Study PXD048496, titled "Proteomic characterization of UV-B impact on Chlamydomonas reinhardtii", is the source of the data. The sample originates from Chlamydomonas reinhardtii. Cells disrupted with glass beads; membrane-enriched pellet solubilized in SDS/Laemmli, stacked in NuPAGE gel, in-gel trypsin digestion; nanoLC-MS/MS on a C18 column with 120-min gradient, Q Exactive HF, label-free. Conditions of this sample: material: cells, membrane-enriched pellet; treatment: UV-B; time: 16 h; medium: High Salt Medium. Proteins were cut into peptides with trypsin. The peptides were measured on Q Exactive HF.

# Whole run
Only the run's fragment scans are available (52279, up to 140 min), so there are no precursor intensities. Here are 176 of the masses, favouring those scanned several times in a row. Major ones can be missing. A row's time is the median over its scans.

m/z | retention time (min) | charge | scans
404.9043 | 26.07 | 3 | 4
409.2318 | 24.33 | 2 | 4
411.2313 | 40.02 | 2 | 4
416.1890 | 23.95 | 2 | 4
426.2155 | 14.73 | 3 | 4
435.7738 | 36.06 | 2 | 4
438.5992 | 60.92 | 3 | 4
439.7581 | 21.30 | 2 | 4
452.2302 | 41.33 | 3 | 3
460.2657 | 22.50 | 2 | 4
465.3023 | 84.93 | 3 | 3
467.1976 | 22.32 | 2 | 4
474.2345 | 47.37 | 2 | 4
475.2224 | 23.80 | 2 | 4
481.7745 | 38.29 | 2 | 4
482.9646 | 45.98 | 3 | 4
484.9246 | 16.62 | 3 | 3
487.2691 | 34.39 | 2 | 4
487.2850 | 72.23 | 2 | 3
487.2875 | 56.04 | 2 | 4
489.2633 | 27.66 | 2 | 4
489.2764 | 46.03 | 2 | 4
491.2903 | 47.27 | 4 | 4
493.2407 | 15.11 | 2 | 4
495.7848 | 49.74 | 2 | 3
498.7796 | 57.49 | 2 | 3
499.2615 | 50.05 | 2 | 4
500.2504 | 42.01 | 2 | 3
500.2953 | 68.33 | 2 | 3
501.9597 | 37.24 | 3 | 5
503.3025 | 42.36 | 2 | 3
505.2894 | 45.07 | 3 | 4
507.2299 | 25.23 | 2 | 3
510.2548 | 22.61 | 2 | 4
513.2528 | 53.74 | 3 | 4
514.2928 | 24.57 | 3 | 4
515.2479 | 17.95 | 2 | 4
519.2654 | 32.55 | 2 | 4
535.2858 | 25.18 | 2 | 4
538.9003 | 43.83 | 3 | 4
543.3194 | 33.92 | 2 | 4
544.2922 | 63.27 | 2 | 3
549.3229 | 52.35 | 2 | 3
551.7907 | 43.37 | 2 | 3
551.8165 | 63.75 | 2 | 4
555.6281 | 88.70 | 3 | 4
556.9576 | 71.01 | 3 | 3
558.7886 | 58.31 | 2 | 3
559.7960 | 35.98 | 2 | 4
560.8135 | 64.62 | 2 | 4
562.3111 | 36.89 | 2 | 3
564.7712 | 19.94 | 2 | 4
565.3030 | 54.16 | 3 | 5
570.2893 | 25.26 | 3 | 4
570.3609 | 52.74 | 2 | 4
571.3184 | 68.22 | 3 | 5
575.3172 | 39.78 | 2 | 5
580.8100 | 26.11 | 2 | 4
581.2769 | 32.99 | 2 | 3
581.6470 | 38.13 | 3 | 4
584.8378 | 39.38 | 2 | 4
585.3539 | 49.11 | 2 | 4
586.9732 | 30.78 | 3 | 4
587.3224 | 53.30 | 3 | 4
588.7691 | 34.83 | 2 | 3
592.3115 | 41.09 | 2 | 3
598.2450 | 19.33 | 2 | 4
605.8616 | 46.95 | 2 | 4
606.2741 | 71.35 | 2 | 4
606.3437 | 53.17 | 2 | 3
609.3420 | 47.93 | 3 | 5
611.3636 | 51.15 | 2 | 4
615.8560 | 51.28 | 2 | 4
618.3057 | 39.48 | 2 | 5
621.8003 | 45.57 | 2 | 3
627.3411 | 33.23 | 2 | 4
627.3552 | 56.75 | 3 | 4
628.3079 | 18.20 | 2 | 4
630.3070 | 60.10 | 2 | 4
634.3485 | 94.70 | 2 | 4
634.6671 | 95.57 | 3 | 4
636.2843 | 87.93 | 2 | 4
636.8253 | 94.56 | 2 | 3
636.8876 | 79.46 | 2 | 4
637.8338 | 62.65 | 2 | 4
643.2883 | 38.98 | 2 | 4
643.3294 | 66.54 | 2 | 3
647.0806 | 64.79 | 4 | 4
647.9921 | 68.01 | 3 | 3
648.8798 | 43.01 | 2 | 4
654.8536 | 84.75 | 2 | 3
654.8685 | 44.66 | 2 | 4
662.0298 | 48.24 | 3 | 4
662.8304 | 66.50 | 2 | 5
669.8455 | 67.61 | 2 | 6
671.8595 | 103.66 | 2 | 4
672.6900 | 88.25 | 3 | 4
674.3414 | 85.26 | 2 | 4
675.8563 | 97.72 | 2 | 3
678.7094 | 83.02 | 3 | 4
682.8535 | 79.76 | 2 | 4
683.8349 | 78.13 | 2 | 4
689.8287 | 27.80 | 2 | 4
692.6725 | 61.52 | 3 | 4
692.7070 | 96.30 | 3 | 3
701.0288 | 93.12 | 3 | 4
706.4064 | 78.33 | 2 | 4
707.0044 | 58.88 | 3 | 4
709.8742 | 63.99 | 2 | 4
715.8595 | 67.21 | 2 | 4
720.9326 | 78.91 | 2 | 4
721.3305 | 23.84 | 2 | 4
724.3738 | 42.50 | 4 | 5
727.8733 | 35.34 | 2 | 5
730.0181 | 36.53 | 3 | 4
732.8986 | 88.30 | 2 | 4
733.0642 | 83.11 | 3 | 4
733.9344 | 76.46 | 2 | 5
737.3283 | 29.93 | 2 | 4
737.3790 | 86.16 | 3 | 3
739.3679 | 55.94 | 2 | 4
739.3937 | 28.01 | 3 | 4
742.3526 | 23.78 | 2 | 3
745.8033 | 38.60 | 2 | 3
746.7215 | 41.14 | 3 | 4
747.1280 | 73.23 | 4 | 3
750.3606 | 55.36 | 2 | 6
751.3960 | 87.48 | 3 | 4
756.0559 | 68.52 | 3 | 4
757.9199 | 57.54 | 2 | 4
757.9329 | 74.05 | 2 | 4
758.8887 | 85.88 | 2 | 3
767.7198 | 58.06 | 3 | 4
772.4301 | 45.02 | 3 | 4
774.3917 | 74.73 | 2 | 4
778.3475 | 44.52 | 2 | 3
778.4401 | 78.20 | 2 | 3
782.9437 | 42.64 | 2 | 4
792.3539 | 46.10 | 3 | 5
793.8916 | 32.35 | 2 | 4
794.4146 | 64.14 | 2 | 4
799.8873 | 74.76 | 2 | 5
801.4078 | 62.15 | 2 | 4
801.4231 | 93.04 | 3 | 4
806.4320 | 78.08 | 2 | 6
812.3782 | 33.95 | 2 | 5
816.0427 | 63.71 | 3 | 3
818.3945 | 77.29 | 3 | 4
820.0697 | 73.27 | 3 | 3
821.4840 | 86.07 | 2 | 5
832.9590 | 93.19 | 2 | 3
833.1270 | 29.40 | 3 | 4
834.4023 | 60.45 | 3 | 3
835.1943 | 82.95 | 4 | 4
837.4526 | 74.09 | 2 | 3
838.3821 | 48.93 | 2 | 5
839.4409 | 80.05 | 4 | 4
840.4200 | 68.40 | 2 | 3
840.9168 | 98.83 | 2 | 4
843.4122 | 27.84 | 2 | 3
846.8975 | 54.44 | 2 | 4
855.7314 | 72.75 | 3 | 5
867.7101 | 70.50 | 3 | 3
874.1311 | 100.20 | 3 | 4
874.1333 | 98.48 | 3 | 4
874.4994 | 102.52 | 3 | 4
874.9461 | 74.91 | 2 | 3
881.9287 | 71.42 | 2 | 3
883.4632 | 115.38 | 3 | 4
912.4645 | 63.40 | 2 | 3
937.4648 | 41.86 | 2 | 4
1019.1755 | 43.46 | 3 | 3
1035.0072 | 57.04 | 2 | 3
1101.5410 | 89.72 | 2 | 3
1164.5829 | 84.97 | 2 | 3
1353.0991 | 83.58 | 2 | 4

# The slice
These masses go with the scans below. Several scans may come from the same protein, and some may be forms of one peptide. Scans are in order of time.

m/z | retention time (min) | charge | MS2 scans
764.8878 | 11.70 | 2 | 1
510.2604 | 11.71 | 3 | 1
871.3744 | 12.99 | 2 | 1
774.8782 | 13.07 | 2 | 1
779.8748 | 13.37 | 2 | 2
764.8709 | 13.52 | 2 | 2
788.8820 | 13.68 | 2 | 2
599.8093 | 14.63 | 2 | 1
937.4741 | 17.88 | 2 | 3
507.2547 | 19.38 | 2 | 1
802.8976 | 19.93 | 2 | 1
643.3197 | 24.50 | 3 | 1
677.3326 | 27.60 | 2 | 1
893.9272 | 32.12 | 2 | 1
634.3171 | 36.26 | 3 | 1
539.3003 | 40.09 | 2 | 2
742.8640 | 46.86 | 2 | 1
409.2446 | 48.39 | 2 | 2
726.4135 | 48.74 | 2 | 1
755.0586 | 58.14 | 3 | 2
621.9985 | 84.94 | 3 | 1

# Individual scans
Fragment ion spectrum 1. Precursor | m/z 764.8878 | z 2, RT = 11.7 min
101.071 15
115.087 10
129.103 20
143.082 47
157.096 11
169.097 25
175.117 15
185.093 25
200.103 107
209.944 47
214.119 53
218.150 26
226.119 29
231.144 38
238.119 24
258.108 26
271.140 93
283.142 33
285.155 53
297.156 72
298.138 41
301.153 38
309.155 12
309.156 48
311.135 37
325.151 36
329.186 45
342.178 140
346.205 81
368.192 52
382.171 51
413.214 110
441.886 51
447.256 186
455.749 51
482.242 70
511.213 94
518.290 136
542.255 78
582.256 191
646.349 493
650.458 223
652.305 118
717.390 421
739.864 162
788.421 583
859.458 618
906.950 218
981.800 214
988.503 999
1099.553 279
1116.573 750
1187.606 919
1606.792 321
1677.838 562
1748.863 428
Top candidate: AAAQAQEAAAGAATQAK (very high)
Fragment ions: 101.071 = imm. Q | 115.087 = a2 | 129.103 = y1-18 | 143.082 = b2 | 200.103 = int AQ | 214.119 = b3 | 218.150 = y2 | 258.108 = int QE | 271.140 = int AAQ | 283.142 = int ATQ-18 | 301.153 = int ATQ | 325.151 = b4-17 | 329.186 = y3-17 | 342.178 = b4 | 346.205 = y3 | 413.214 = b5 | 447.256 = y4 | 518.290 = y5 | 646.349 = y7 | 652.305 = b7-18 | 717.390 = y8 | 788.421 = y9 | 859.458 = y10 | 988.503 = y11 | 1099.553 = y12-17 | 1116.573 = y12 | 1187.606 = y13

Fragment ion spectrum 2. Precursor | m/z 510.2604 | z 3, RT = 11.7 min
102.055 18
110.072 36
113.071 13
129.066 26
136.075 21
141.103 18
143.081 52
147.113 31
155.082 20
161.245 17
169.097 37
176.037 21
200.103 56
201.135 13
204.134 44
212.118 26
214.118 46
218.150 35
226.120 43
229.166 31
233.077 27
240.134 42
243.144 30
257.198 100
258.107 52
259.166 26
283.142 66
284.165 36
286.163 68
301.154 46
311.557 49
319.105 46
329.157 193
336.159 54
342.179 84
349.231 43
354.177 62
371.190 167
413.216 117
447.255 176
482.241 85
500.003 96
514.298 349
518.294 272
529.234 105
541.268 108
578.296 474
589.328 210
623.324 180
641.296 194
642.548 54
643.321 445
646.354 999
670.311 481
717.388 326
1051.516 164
The same neutral mass as scan 1, in a different charge state and at about the same time. Recurring here: scan 1's b3, b4, b5, y2, y4, y5, y7 and y8.
Top candidate: AAAQAQEAAAGAATQAK (very high)
Fragment ions: 102.055 = imm. E | 129.066 = int AG | 143.081 = b2 | 147.113 = y1 | 200.103 = int AQ | 214.118 = b3 | 218.150 = y2 | 258.107 = int QE | 286.163 = y6-18^2 | 342.179 = b4 | 413.216 = b5 | 447.255 = y4 | 518.294 = y5 | 541.268 = b6 | 589.328 = y6 | 646.354 = y7 | 670.311 = b7 | 717.388 = y8

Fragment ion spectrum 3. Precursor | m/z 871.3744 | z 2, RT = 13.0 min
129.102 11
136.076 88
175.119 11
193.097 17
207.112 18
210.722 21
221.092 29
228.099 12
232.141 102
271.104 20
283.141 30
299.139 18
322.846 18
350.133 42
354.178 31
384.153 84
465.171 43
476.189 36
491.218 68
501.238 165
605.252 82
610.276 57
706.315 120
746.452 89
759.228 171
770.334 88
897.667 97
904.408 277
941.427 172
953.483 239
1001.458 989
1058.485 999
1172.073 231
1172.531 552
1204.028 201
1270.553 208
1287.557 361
Top candidate: GYYADNGPPTTNSGN[Deamidated]GR (high)
Fragment ions: 136.076 = imm. Y | 175.119 = y1 | 193.097 = a2 | 221.092 = b2 | 232.141 = y2 | 350.133 = int YAD | 384.153 = b3 | 491.218 = y5 | 501.238 = y10^2 | 605.252 = y6 | 706.315 = y7 | 904.408 = y9 | 1001.458 = y10 | 1058.485 = y11 | 1172.531 = y12 | 1270.553 = y13-17 | 1287.557 = y13

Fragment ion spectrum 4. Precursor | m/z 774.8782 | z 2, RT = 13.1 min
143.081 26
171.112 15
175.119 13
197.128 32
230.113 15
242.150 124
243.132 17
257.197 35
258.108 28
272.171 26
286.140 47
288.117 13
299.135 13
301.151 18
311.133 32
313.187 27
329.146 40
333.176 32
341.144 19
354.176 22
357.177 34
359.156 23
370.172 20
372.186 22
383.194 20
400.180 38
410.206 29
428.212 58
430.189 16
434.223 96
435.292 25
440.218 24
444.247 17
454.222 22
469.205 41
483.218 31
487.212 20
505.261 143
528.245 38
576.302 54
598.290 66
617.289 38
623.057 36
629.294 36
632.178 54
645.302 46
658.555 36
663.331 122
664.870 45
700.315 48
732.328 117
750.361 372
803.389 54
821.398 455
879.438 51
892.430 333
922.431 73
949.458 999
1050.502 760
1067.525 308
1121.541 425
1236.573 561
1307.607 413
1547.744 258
Top candidate: AAVADATGAASSAATDAK (very high)
Fragment ions: 143.081 = b2 | 171.112 = int AV | 230.113 = int ATG | 242.150 = b3 | 258.108 = int ADA | 286.140 = int VAD | 288.117 = int DAT | 301.151 = int ATGA | 313.187 = b4 | 333.176 = y3 | 357.177 = int AVAD | 359.156 = int ADAT | 410.206 = b5-18 | 428.212 = b5 | 434.223 = y4 | 505.261 = y5 | 576.302 = y6 | 645.302 = y15-18^2 | 663.331 = y7 | 750.361 = y8 | 803.389 = y9-18 | 821.398 = y9 | 892.430 = y10 | 949.458 = y11 | 1050.502 = y12 | 1121.541 = y13 | 1236.573 = y14 | 1307.607 = y15

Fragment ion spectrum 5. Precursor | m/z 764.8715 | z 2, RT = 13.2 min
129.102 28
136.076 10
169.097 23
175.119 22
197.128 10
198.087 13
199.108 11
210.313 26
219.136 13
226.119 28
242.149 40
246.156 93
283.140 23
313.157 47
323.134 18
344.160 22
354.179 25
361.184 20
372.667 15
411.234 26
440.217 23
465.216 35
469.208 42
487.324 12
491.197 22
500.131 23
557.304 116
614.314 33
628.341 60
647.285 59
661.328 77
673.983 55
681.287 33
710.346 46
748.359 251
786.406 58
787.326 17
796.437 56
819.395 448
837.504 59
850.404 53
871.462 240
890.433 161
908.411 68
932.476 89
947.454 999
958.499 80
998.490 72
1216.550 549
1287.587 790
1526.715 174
Top candidate: AAVAD[Dehydrated]ATGAASSAAADAR (moderate) or AAVADAT[Dehydrated]GAASSAAADAR (very low)
The fragments leave the site open.
Fragment ions for the first candidate: 175.119 = y1 | 242.149 = b3 | 246.156 = y2 | 344.160 = y3-17 | 361.184 = y3 | 661.328 = y7 | 710.346 = b9 | 748.359 = y8 | 819.395 = y9 | 850.404 = b11-18 | 890.433 = y10 | 947.454 = y11 | 1216.550 = y14 | 1287.587 = y15

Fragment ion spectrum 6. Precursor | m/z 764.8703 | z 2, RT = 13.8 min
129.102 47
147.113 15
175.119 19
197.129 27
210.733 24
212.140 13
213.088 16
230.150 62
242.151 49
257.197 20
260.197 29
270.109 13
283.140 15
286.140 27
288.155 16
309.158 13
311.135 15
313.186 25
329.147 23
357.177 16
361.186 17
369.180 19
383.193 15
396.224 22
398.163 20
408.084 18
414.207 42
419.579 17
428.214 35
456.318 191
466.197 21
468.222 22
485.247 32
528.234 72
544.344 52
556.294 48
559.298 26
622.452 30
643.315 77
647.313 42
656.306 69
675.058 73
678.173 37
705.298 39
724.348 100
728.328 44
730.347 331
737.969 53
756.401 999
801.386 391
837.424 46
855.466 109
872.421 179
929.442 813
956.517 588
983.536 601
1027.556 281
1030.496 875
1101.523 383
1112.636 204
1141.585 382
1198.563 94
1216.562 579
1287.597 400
Top candidate: AAVADATGAASSAAAD[Dehydrated]AR (moderate)
Fragment ions: 175.119 = y1 | 242.151 = b3 | 286.140 = int VAD | 311.135 = int AAAD[Dehydrated] | 313.186 = b4 | 357.177 = int AVAD | 414.207 = y4 | 428.214 = b5 | 468.222 = y5-17 | 485.247 = y5 | 643.315 = y7 | 730.347 = y8 | 801.386 = y9 | 872.421 = y10 | 929.442 = y11 | 1030.496 = y12 | 1101.523 = y13 | 1216.562 = y14 | 1287.597 = y15

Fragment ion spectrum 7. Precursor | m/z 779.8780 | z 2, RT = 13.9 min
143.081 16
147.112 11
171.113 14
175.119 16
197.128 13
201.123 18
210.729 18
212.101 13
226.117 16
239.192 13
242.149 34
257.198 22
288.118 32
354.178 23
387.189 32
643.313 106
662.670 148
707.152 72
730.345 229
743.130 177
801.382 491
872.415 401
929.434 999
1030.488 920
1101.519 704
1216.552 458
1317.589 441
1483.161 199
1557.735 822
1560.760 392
Top candidate: AAVTDATGAASSAAAD[Dehydrated]AR (moderate) or AAVTDATGAASS[Dehydrated]AAADAR (very low)
The fragments leave the site open.
Fragment ions for the first candidate: 143.081 = b2 | 171.113 = int AV | 175.119 = y1 | 201.123 = int VT | 242.149 = b3 | 288.118 = int TDA | 643.313 = y7 | 730.345 = y8 | 801.382 = y9 | 872.415 = y10 | 929.434 = y11 | 1030.488 = y12 | 1101.519 = y13 | 1216.552 = y14 | 1317.589 = y15

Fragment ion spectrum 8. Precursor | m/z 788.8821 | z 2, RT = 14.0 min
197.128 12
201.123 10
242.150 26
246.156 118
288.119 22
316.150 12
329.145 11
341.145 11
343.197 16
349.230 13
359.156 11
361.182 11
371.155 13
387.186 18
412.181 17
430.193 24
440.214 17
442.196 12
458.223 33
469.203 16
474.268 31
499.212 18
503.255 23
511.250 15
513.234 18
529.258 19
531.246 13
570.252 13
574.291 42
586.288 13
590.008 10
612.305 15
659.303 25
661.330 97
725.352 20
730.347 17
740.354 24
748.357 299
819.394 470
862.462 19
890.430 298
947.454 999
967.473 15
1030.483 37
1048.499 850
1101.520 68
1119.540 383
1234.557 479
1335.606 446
Top candidate: AAVTDATGAASSAAADAR (very high)
Fragment ions: 201.123 = int VT | 242.150 = b3 | 246.156 = y2 | 288.119 = int TDA | 316.150 = int VTD | 329.145 = int AAAD | 343.197 = b4 | 361.182 = y3 | 387.186 = int AVTD | 440.214 = b5-18 | 458.223 = b5 | 503.255 = y5 | 511.250 = b6-18 | 529.258 = b6 | 574.291 = y6 | 612.305 = b7-18 | 659.303 = y15-18^2 | 661.330 = y7 | 730.347 = y8-18 | 740.354 = b9-18 | 748.357 = y8 | 819.394 = y9 | 890.430 = y10 | 947.454 = y11 | 1030.483 = y12-18 | 1048.499 = y12 | 1101.520 = y13-18 | 1119.540 = y13 | 1234.557 = y14 | 1335.606 = y15

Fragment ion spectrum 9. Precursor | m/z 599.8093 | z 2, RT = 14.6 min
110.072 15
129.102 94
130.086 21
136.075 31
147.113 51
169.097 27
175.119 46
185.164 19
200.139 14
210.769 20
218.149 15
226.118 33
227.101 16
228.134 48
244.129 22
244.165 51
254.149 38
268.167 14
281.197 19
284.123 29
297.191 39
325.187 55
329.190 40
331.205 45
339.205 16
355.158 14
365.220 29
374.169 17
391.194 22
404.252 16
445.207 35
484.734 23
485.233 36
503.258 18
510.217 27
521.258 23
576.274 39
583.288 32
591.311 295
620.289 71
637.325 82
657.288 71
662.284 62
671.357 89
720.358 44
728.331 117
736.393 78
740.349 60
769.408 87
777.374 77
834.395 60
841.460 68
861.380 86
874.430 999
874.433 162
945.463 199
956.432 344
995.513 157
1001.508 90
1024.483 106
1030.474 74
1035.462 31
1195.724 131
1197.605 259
Top candidate: K[Formyl]PAPGEPEFAK (low) or [Formyl]-KPAPGEPEFAK (very low)
The fragments leave the site open.
Fragment ions for the first candidate: 129.102 = a1 | 130.086 = y1-17 | 147.113 = y1 | 169.097 = int PA | 200.139 = y2-18 | 218.149 = y2 | 226.118 = int APG | 227.101 = int EP | 254.149 = b2 | 284.123 = int PGE | 297.191 = a3 | 325.187 = b3 | 355.158 = int APGE | 365.220 = y3 | 374.169 = int PEF | 445.207 = int PEFA | 510.217 = int PGEPE | 591.311 = y5 | 657.288 = int PGEPEF | 720.358 = y6 | 777.374 = y7 | 834.395 = b8 | 874.430 = y8 | 945.463 = y9 | 1035.462 = b10-17

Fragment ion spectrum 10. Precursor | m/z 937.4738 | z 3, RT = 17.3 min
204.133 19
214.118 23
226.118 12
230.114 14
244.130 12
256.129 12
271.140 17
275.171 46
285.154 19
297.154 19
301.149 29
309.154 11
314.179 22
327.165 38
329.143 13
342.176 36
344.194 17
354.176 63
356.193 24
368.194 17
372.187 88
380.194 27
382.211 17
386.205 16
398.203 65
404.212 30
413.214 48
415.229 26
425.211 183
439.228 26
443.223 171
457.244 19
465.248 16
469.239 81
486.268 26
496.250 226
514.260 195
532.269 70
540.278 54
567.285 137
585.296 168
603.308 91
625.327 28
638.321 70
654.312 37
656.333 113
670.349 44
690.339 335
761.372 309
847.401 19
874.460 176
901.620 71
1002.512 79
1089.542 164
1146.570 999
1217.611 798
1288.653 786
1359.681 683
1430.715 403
Top candidate: none found

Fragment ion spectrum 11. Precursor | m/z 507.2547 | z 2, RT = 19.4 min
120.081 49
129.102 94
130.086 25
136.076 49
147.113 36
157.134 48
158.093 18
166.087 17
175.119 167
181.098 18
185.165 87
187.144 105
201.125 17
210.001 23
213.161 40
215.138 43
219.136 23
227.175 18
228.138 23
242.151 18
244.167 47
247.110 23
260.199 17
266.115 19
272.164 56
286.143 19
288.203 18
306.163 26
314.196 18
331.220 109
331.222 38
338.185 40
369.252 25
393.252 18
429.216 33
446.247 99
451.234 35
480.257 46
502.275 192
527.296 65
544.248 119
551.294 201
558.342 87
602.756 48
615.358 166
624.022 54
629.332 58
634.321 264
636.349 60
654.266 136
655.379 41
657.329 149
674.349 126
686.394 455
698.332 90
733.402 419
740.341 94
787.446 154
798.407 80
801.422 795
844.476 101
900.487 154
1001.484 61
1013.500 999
Top candidate: [Gln->pyro-Glu]-QDLLDDRR (high)
Fragment ions: 158.093 = y1-17 | 175.119 = y1 | 314.196 = y2-17 | 331.220 = y2 | 446.247 = y3 | 544.248 = y4-17 | 657.329 = y5-17 | 787.446 = y6 | 1013.500 = precursor
Likely also present: LVDALGGVNR (2+, m/z 507.29): 213.161 = b2 | 502.275 = y5 | 615.358 = y6 | 686.394 = y7 | 801.422 = y8 | 900.487 = y9

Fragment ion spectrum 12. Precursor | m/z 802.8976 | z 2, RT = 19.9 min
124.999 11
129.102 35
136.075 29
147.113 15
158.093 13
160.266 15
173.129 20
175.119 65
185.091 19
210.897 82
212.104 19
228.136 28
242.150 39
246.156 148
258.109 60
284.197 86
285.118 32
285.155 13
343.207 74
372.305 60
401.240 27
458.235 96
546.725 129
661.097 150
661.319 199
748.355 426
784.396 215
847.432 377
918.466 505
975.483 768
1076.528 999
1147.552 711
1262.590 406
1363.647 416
Top candidate: AAVTDATGAVSSAAADAR (very high)
Fragment ions: 158.093 = y1-17 | 175.119 = y1 | 228.136 = int GAV | 242.150 = b3 | 246.156 = y2 | 258.109 = int AAD | 661.319 = y7 | 748.355 = y8 | 847.432 = y9 | 918.466 = y10 | 975.483 = y11 | 1076.528 = y12 | 1147.552 = y13 | 1262.590 = y14 | 1363.647 = y15

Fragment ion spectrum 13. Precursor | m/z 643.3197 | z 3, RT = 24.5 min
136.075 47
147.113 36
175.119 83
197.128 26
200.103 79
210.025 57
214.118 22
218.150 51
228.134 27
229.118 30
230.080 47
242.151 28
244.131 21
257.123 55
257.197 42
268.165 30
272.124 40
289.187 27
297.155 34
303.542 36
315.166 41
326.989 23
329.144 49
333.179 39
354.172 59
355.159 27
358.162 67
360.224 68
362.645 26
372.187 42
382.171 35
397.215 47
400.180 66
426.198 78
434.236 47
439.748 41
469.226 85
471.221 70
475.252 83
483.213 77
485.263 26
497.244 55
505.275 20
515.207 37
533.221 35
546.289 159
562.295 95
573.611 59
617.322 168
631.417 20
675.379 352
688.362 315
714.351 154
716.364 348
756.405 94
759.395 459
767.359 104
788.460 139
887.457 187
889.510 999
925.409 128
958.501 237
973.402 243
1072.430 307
Top candidate: AQETAAAAAGQAQAAAADAAAK (high)
Fragment ions: 147.113 = y1 | 200.103 = b2 | 214.118 = int AAA | 218.150 = y2 | 257.123 = int AGQ | 289.187 = y3 | 315.166 = int TAAA | 329.144 = b3 | 360.224 = y4 | 475.252 = y5 | 483.213 = b5-18 | 546.289 = y6 | 617.322 = y7 | 688.362 = y8 | 714.351 = b8 | 759.395 = y9 | 767.359 = b9-18 | 887.457 = y10 | 958.501 = y11

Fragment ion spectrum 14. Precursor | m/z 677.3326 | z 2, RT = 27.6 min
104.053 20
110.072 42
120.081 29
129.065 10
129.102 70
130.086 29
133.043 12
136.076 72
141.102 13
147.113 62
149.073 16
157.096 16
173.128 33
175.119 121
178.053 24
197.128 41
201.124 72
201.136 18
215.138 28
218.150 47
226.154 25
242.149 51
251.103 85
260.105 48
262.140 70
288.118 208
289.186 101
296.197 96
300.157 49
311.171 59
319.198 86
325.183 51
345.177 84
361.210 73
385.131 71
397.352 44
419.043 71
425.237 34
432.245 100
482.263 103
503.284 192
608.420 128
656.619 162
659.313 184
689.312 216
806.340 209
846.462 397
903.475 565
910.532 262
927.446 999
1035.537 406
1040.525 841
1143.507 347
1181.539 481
Top candidate: TADYGTLEAAVDK (very high)
Fragment ions: 129.102 = y1-18 | 130.086 = y1-17 | 136.076 = imm. Y | 147.113 = y1 | 242.149 = int AAV | 262.140 = y2 | 288.118 = b3 | 361.210 = y3 | 432.245 = y4 | 503.284 = y5 | 846.462 = y8 | 903.475 = y9

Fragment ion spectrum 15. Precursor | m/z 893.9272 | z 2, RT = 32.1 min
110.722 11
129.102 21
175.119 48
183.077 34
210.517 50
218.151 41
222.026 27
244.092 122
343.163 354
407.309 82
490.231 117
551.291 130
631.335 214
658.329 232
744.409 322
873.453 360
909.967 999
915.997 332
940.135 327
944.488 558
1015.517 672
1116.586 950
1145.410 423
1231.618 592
Top candidate: AQQNNDTAAELGWAAAR (very high)
Fragment ions: 175.119 = y1 | 183.077 = b2-17 | 631.335 = y6 | 744.409 = y7 | 873.453 = y8 | 944.488 = y9 | 1015.517 = y10 | 1116.586 = y11 | 1231.618 = y12

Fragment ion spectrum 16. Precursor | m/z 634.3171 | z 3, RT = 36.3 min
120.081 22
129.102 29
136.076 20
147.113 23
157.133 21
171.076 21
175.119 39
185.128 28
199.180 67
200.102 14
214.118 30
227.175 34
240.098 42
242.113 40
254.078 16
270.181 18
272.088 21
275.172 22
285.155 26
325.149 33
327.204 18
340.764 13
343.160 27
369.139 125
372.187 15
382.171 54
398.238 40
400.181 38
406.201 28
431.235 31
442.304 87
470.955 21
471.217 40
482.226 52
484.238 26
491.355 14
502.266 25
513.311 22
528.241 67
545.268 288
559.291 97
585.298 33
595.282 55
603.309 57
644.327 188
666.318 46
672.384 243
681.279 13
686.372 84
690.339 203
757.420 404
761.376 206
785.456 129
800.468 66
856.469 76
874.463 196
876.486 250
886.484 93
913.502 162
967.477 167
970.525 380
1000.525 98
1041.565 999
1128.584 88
Top candidate: [Formyl]-AAATGAAAAAGSQLASAQEAGK (high)
Fragment ions: 129.102 = y1-18 | 147.113 = y1 | 171.076 = b2 | 200.102 = int GAA | 214.118 = a3 | 242.113 = b3 | 275.172 = y3 | 285.155 = int AAAA | 325.149 = b4-18 | 343.160 = b4 | 372.187 = y8-18^2 | 382.171 = b5-18 | 400.181 = b5 | 471.217 = b6 | 585.298 = y6-18 | 595.282 = b8-18 | 603.309 = y6 | 666.318 = b9-18 | 690.339 = y7 | 761.376 = y8 | 874.463 = y9

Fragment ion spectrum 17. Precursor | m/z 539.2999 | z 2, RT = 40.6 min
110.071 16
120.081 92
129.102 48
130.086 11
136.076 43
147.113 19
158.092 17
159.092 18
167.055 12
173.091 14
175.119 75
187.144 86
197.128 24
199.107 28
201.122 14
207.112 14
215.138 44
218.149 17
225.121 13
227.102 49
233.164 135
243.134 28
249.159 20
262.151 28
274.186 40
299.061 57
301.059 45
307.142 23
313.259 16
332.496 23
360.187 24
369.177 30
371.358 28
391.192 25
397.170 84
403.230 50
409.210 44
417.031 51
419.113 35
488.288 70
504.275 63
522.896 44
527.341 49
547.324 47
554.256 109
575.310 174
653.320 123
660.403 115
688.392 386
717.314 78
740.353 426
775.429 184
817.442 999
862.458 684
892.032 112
Top candidate: FLELATEVR (very high)
Fragment ions: 120.081 = imm. F | 158.092 = y1-17 | 175.119 = y1 | 233.164 = a2 | 274.186 = y2 | 403.230 = y3 | 504.275 = y4 | 575.310 = y5 | 688.392 = y6 | 817.442 = y7

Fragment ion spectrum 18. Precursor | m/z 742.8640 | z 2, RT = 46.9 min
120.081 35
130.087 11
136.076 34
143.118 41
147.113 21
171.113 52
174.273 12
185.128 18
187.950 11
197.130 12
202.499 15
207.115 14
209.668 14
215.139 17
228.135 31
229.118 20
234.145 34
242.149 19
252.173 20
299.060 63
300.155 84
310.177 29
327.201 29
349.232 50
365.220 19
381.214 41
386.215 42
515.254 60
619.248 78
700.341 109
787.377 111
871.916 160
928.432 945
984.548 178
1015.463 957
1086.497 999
Top candidate: GIEVASPMGGTFYR (high)
Fragment ions: 120.081 = imm. F | 136.076 = imm. Y | 143.118 = a2 | 171.113 = b2 | 229.118 = int EV | 300.155 = b3 | 381.214 = b4-18 | 700.341 = y6 | 928.432 = y8 | 1015.463 = y9 | 1086.497 = y10

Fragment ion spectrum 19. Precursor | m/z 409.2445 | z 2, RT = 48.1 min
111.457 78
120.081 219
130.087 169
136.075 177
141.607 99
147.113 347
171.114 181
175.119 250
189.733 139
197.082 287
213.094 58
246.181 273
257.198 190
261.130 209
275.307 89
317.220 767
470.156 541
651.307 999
Top candidate: no confident match

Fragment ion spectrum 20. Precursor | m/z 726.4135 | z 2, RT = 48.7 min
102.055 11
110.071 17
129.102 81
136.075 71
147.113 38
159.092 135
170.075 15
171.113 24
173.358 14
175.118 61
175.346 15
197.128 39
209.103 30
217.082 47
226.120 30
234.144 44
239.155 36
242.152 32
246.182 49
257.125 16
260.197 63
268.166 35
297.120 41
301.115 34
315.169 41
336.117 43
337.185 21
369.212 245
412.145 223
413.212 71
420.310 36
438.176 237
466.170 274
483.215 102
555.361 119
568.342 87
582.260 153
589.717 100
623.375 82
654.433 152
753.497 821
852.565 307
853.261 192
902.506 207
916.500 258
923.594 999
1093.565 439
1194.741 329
Top candidate: EQGDVAVVVAPVLR (very high)
Fragment ions: 102.055 = a1 | 171.113 = int VA | 175.118 = y1 | 197.128 = int PV | 268.166 = int VAP | 297.120 = b3-18 | 301.115 = int QGD | 412.145 = b4-18 | 555.361 = y5 | 654.433 = y6 | 753.497 = y7 | 852.565 = y8 | 923.594 = y9

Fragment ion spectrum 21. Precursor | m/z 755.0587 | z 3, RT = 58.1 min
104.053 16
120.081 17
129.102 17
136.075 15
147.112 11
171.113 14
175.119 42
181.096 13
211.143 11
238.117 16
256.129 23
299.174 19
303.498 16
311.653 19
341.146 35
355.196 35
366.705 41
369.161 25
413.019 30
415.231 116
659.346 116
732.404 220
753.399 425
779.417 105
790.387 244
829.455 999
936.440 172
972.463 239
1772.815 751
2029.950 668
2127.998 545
Top candidate: KTSTIFTPGGESEVPPVFVDR (low)
Fragment ions: 120.081 = imm. F | 175.119 = y1 | 238.117 = int TPG-18 | 256.129 = int TPG | 299.174 = b3-18 | 341.146 = int PGGE | 366.705 = y6^2 | 415.231 = y7^2 | 732.404 = y6 | 829.455 = y7

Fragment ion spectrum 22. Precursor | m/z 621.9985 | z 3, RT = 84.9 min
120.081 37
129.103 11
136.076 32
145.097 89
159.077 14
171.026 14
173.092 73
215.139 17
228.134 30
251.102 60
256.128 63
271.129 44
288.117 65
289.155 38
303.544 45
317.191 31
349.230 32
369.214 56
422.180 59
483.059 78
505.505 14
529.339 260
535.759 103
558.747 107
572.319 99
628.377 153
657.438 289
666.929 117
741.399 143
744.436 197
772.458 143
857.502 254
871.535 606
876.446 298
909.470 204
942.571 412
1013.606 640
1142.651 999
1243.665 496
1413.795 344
Compared with scan 14, the neutral mass is about 510.32 Da heavier. Recurring here: that scan's b3. Moved by the same mass: that scan's y1 to 657.438 (y6 here), y2 to 772.458 (y7 here), y3 to 871.535 (y8 here), y4 to 942.571 (y9 here), y5 to 1013.606 (y10 here).
Top candidate: TADYGTLEAAVDKLVAAR (very high)
Fragment ions: 136.076 = imm. Y | 145.097 = a2 | 159.077 = int GT | 173.092 = b2 | 215.139 = int TL | 288.117 = b3 | 317.191 = y3 | 529.339 = y5 | 628.377 = y12^2 | 657.438 = y6 | 772.458 = y7 | 871.535 = y8 | 942.571 = y9 | 1013.606 = y10 | 1142.651 = y11 | 1413.795 = y14

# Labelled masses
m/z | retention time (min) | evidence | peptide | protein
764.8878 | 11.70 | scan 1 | AAAQAQEAAAGAATQAK | ADP-ribosylglycohydrolase (A0A2K3D8I0)
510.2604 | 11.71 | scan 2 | AAAQAQEAAAGAATQAK | ADP-ribosylglycohydrolase (A0A2K3D8I0)
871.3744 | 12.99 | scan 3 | GYYADNGPPTTNSGN[Deamidated]GR | Bacterial surface antigen (D15) domain-containing protein (A8IE32)
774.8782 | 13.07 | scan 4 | AAVADATGAASSAATDAK | Uncharacterized protein (A0A2K3DMT2)
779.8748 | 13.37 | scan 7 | AAVTDATGAASSAAAD[Dehydrated]AR (site uncertain) | Uncharacterized protein (A0A2K3DMT2)
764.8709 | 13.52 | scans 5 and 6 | AAVADATGAASSAAAD[Dehydrated]AR (uncertain) | Uncharacterized protein (A0A2K3DMT2), if the peptide is right
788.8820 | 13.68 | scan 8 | AAVTDATGAASSAAADAR | Uncharacterized protein (A0A2K3DMT2)
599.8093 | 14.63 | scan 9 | K[Formyl]PAPGEPEFAK (uncertain) | Biotin carboxyl carrier protein of acetyl-CoA carboxylase (A8JDA7), if the peptide is right
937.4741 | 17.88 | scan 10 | unassigned | -
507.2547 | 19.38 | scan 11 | [Gln->pyro-Glu]-QDLLDDRR | Bacterial surface antigen (D15) domain-containing protein (A8IE32)
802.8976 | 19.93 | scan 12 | AAVTDATGAVSSAAADAR | Uncharacterized protein (A0A2K3DMT2)
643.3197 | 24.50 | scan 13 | AQETAAAAAGQAQAAAADAAAK | ADP-ribosylglycohydrolase (A0A2K3D8I0)
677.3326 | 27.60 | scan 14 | TADYGTLEAAVDK | ADP-ribosylglycohydrolase (A0A2K3D8I0)
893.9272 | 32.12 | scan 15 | AQQNNDTAAELGWAAAR | ADP-ribosylglycohydrolase (A0A2K3D8I0)
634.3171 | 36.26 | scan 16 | [Formyl]-AAATGAAAAAGSQLASAQEAGK | Uncharacterized protein (A0A2K3DMT2)
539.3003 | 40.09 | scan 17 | FLELATEVR | Bacterial surface antigen (D15) domain-containing protein (A8IE32)
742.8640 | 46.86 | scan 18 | GIEVASPMGGTFYR | Biotin carboxyl carrier protein of acetyl-CoA carboxylase (A8JDA7)
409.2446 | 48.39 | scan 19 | unassigned | -
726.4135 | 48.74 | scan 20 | EQGDVAVVVAPVLR | PsbP C-terminal domain-containing protein (A8IXU9)
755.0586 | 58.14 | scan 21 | KTSTIFTPGGESEVPPVFVDR (uncertain) | Bacterial surface antigen (D15) domain-containing protein (A8IE32), if the peptide is right
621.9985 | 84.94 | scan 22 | TADYGTLEAAVDKLVAAR | ADP-ribosylglycohydrolase (A0A2K3D8I0)

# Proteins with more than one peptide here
- Scans 1, 2, 13, 14, 15 and 22: 5 peptides of ADP-ribosylglycohydrolase (CHLRE_11g477950v5, A0A2K3D8I0). These scans cover residues 176-192, 318-335, 644-660 and 830-851 of its 1011 residues.
- Scans 3, 11 and 17: 3 peptides of Bacterial surface antigen (D15) domain-containing protein (CHLRE_03g175200v5, A8IE32). These scans cover residues 198-205, 567-583 and 712-720 of its 798 residues. Scan 21 may belong here too.
- Scans 4, 5, 7, 8, 12 and 16: 5 peptides of Uncharacterized protein (CHLRE_06g263250v5, A0A2K3DMT2). These scans cover residues 156-195, 258-275, 1498-1515 and 2818-2835 of its 3721 residues. Scan 6 may belong here too.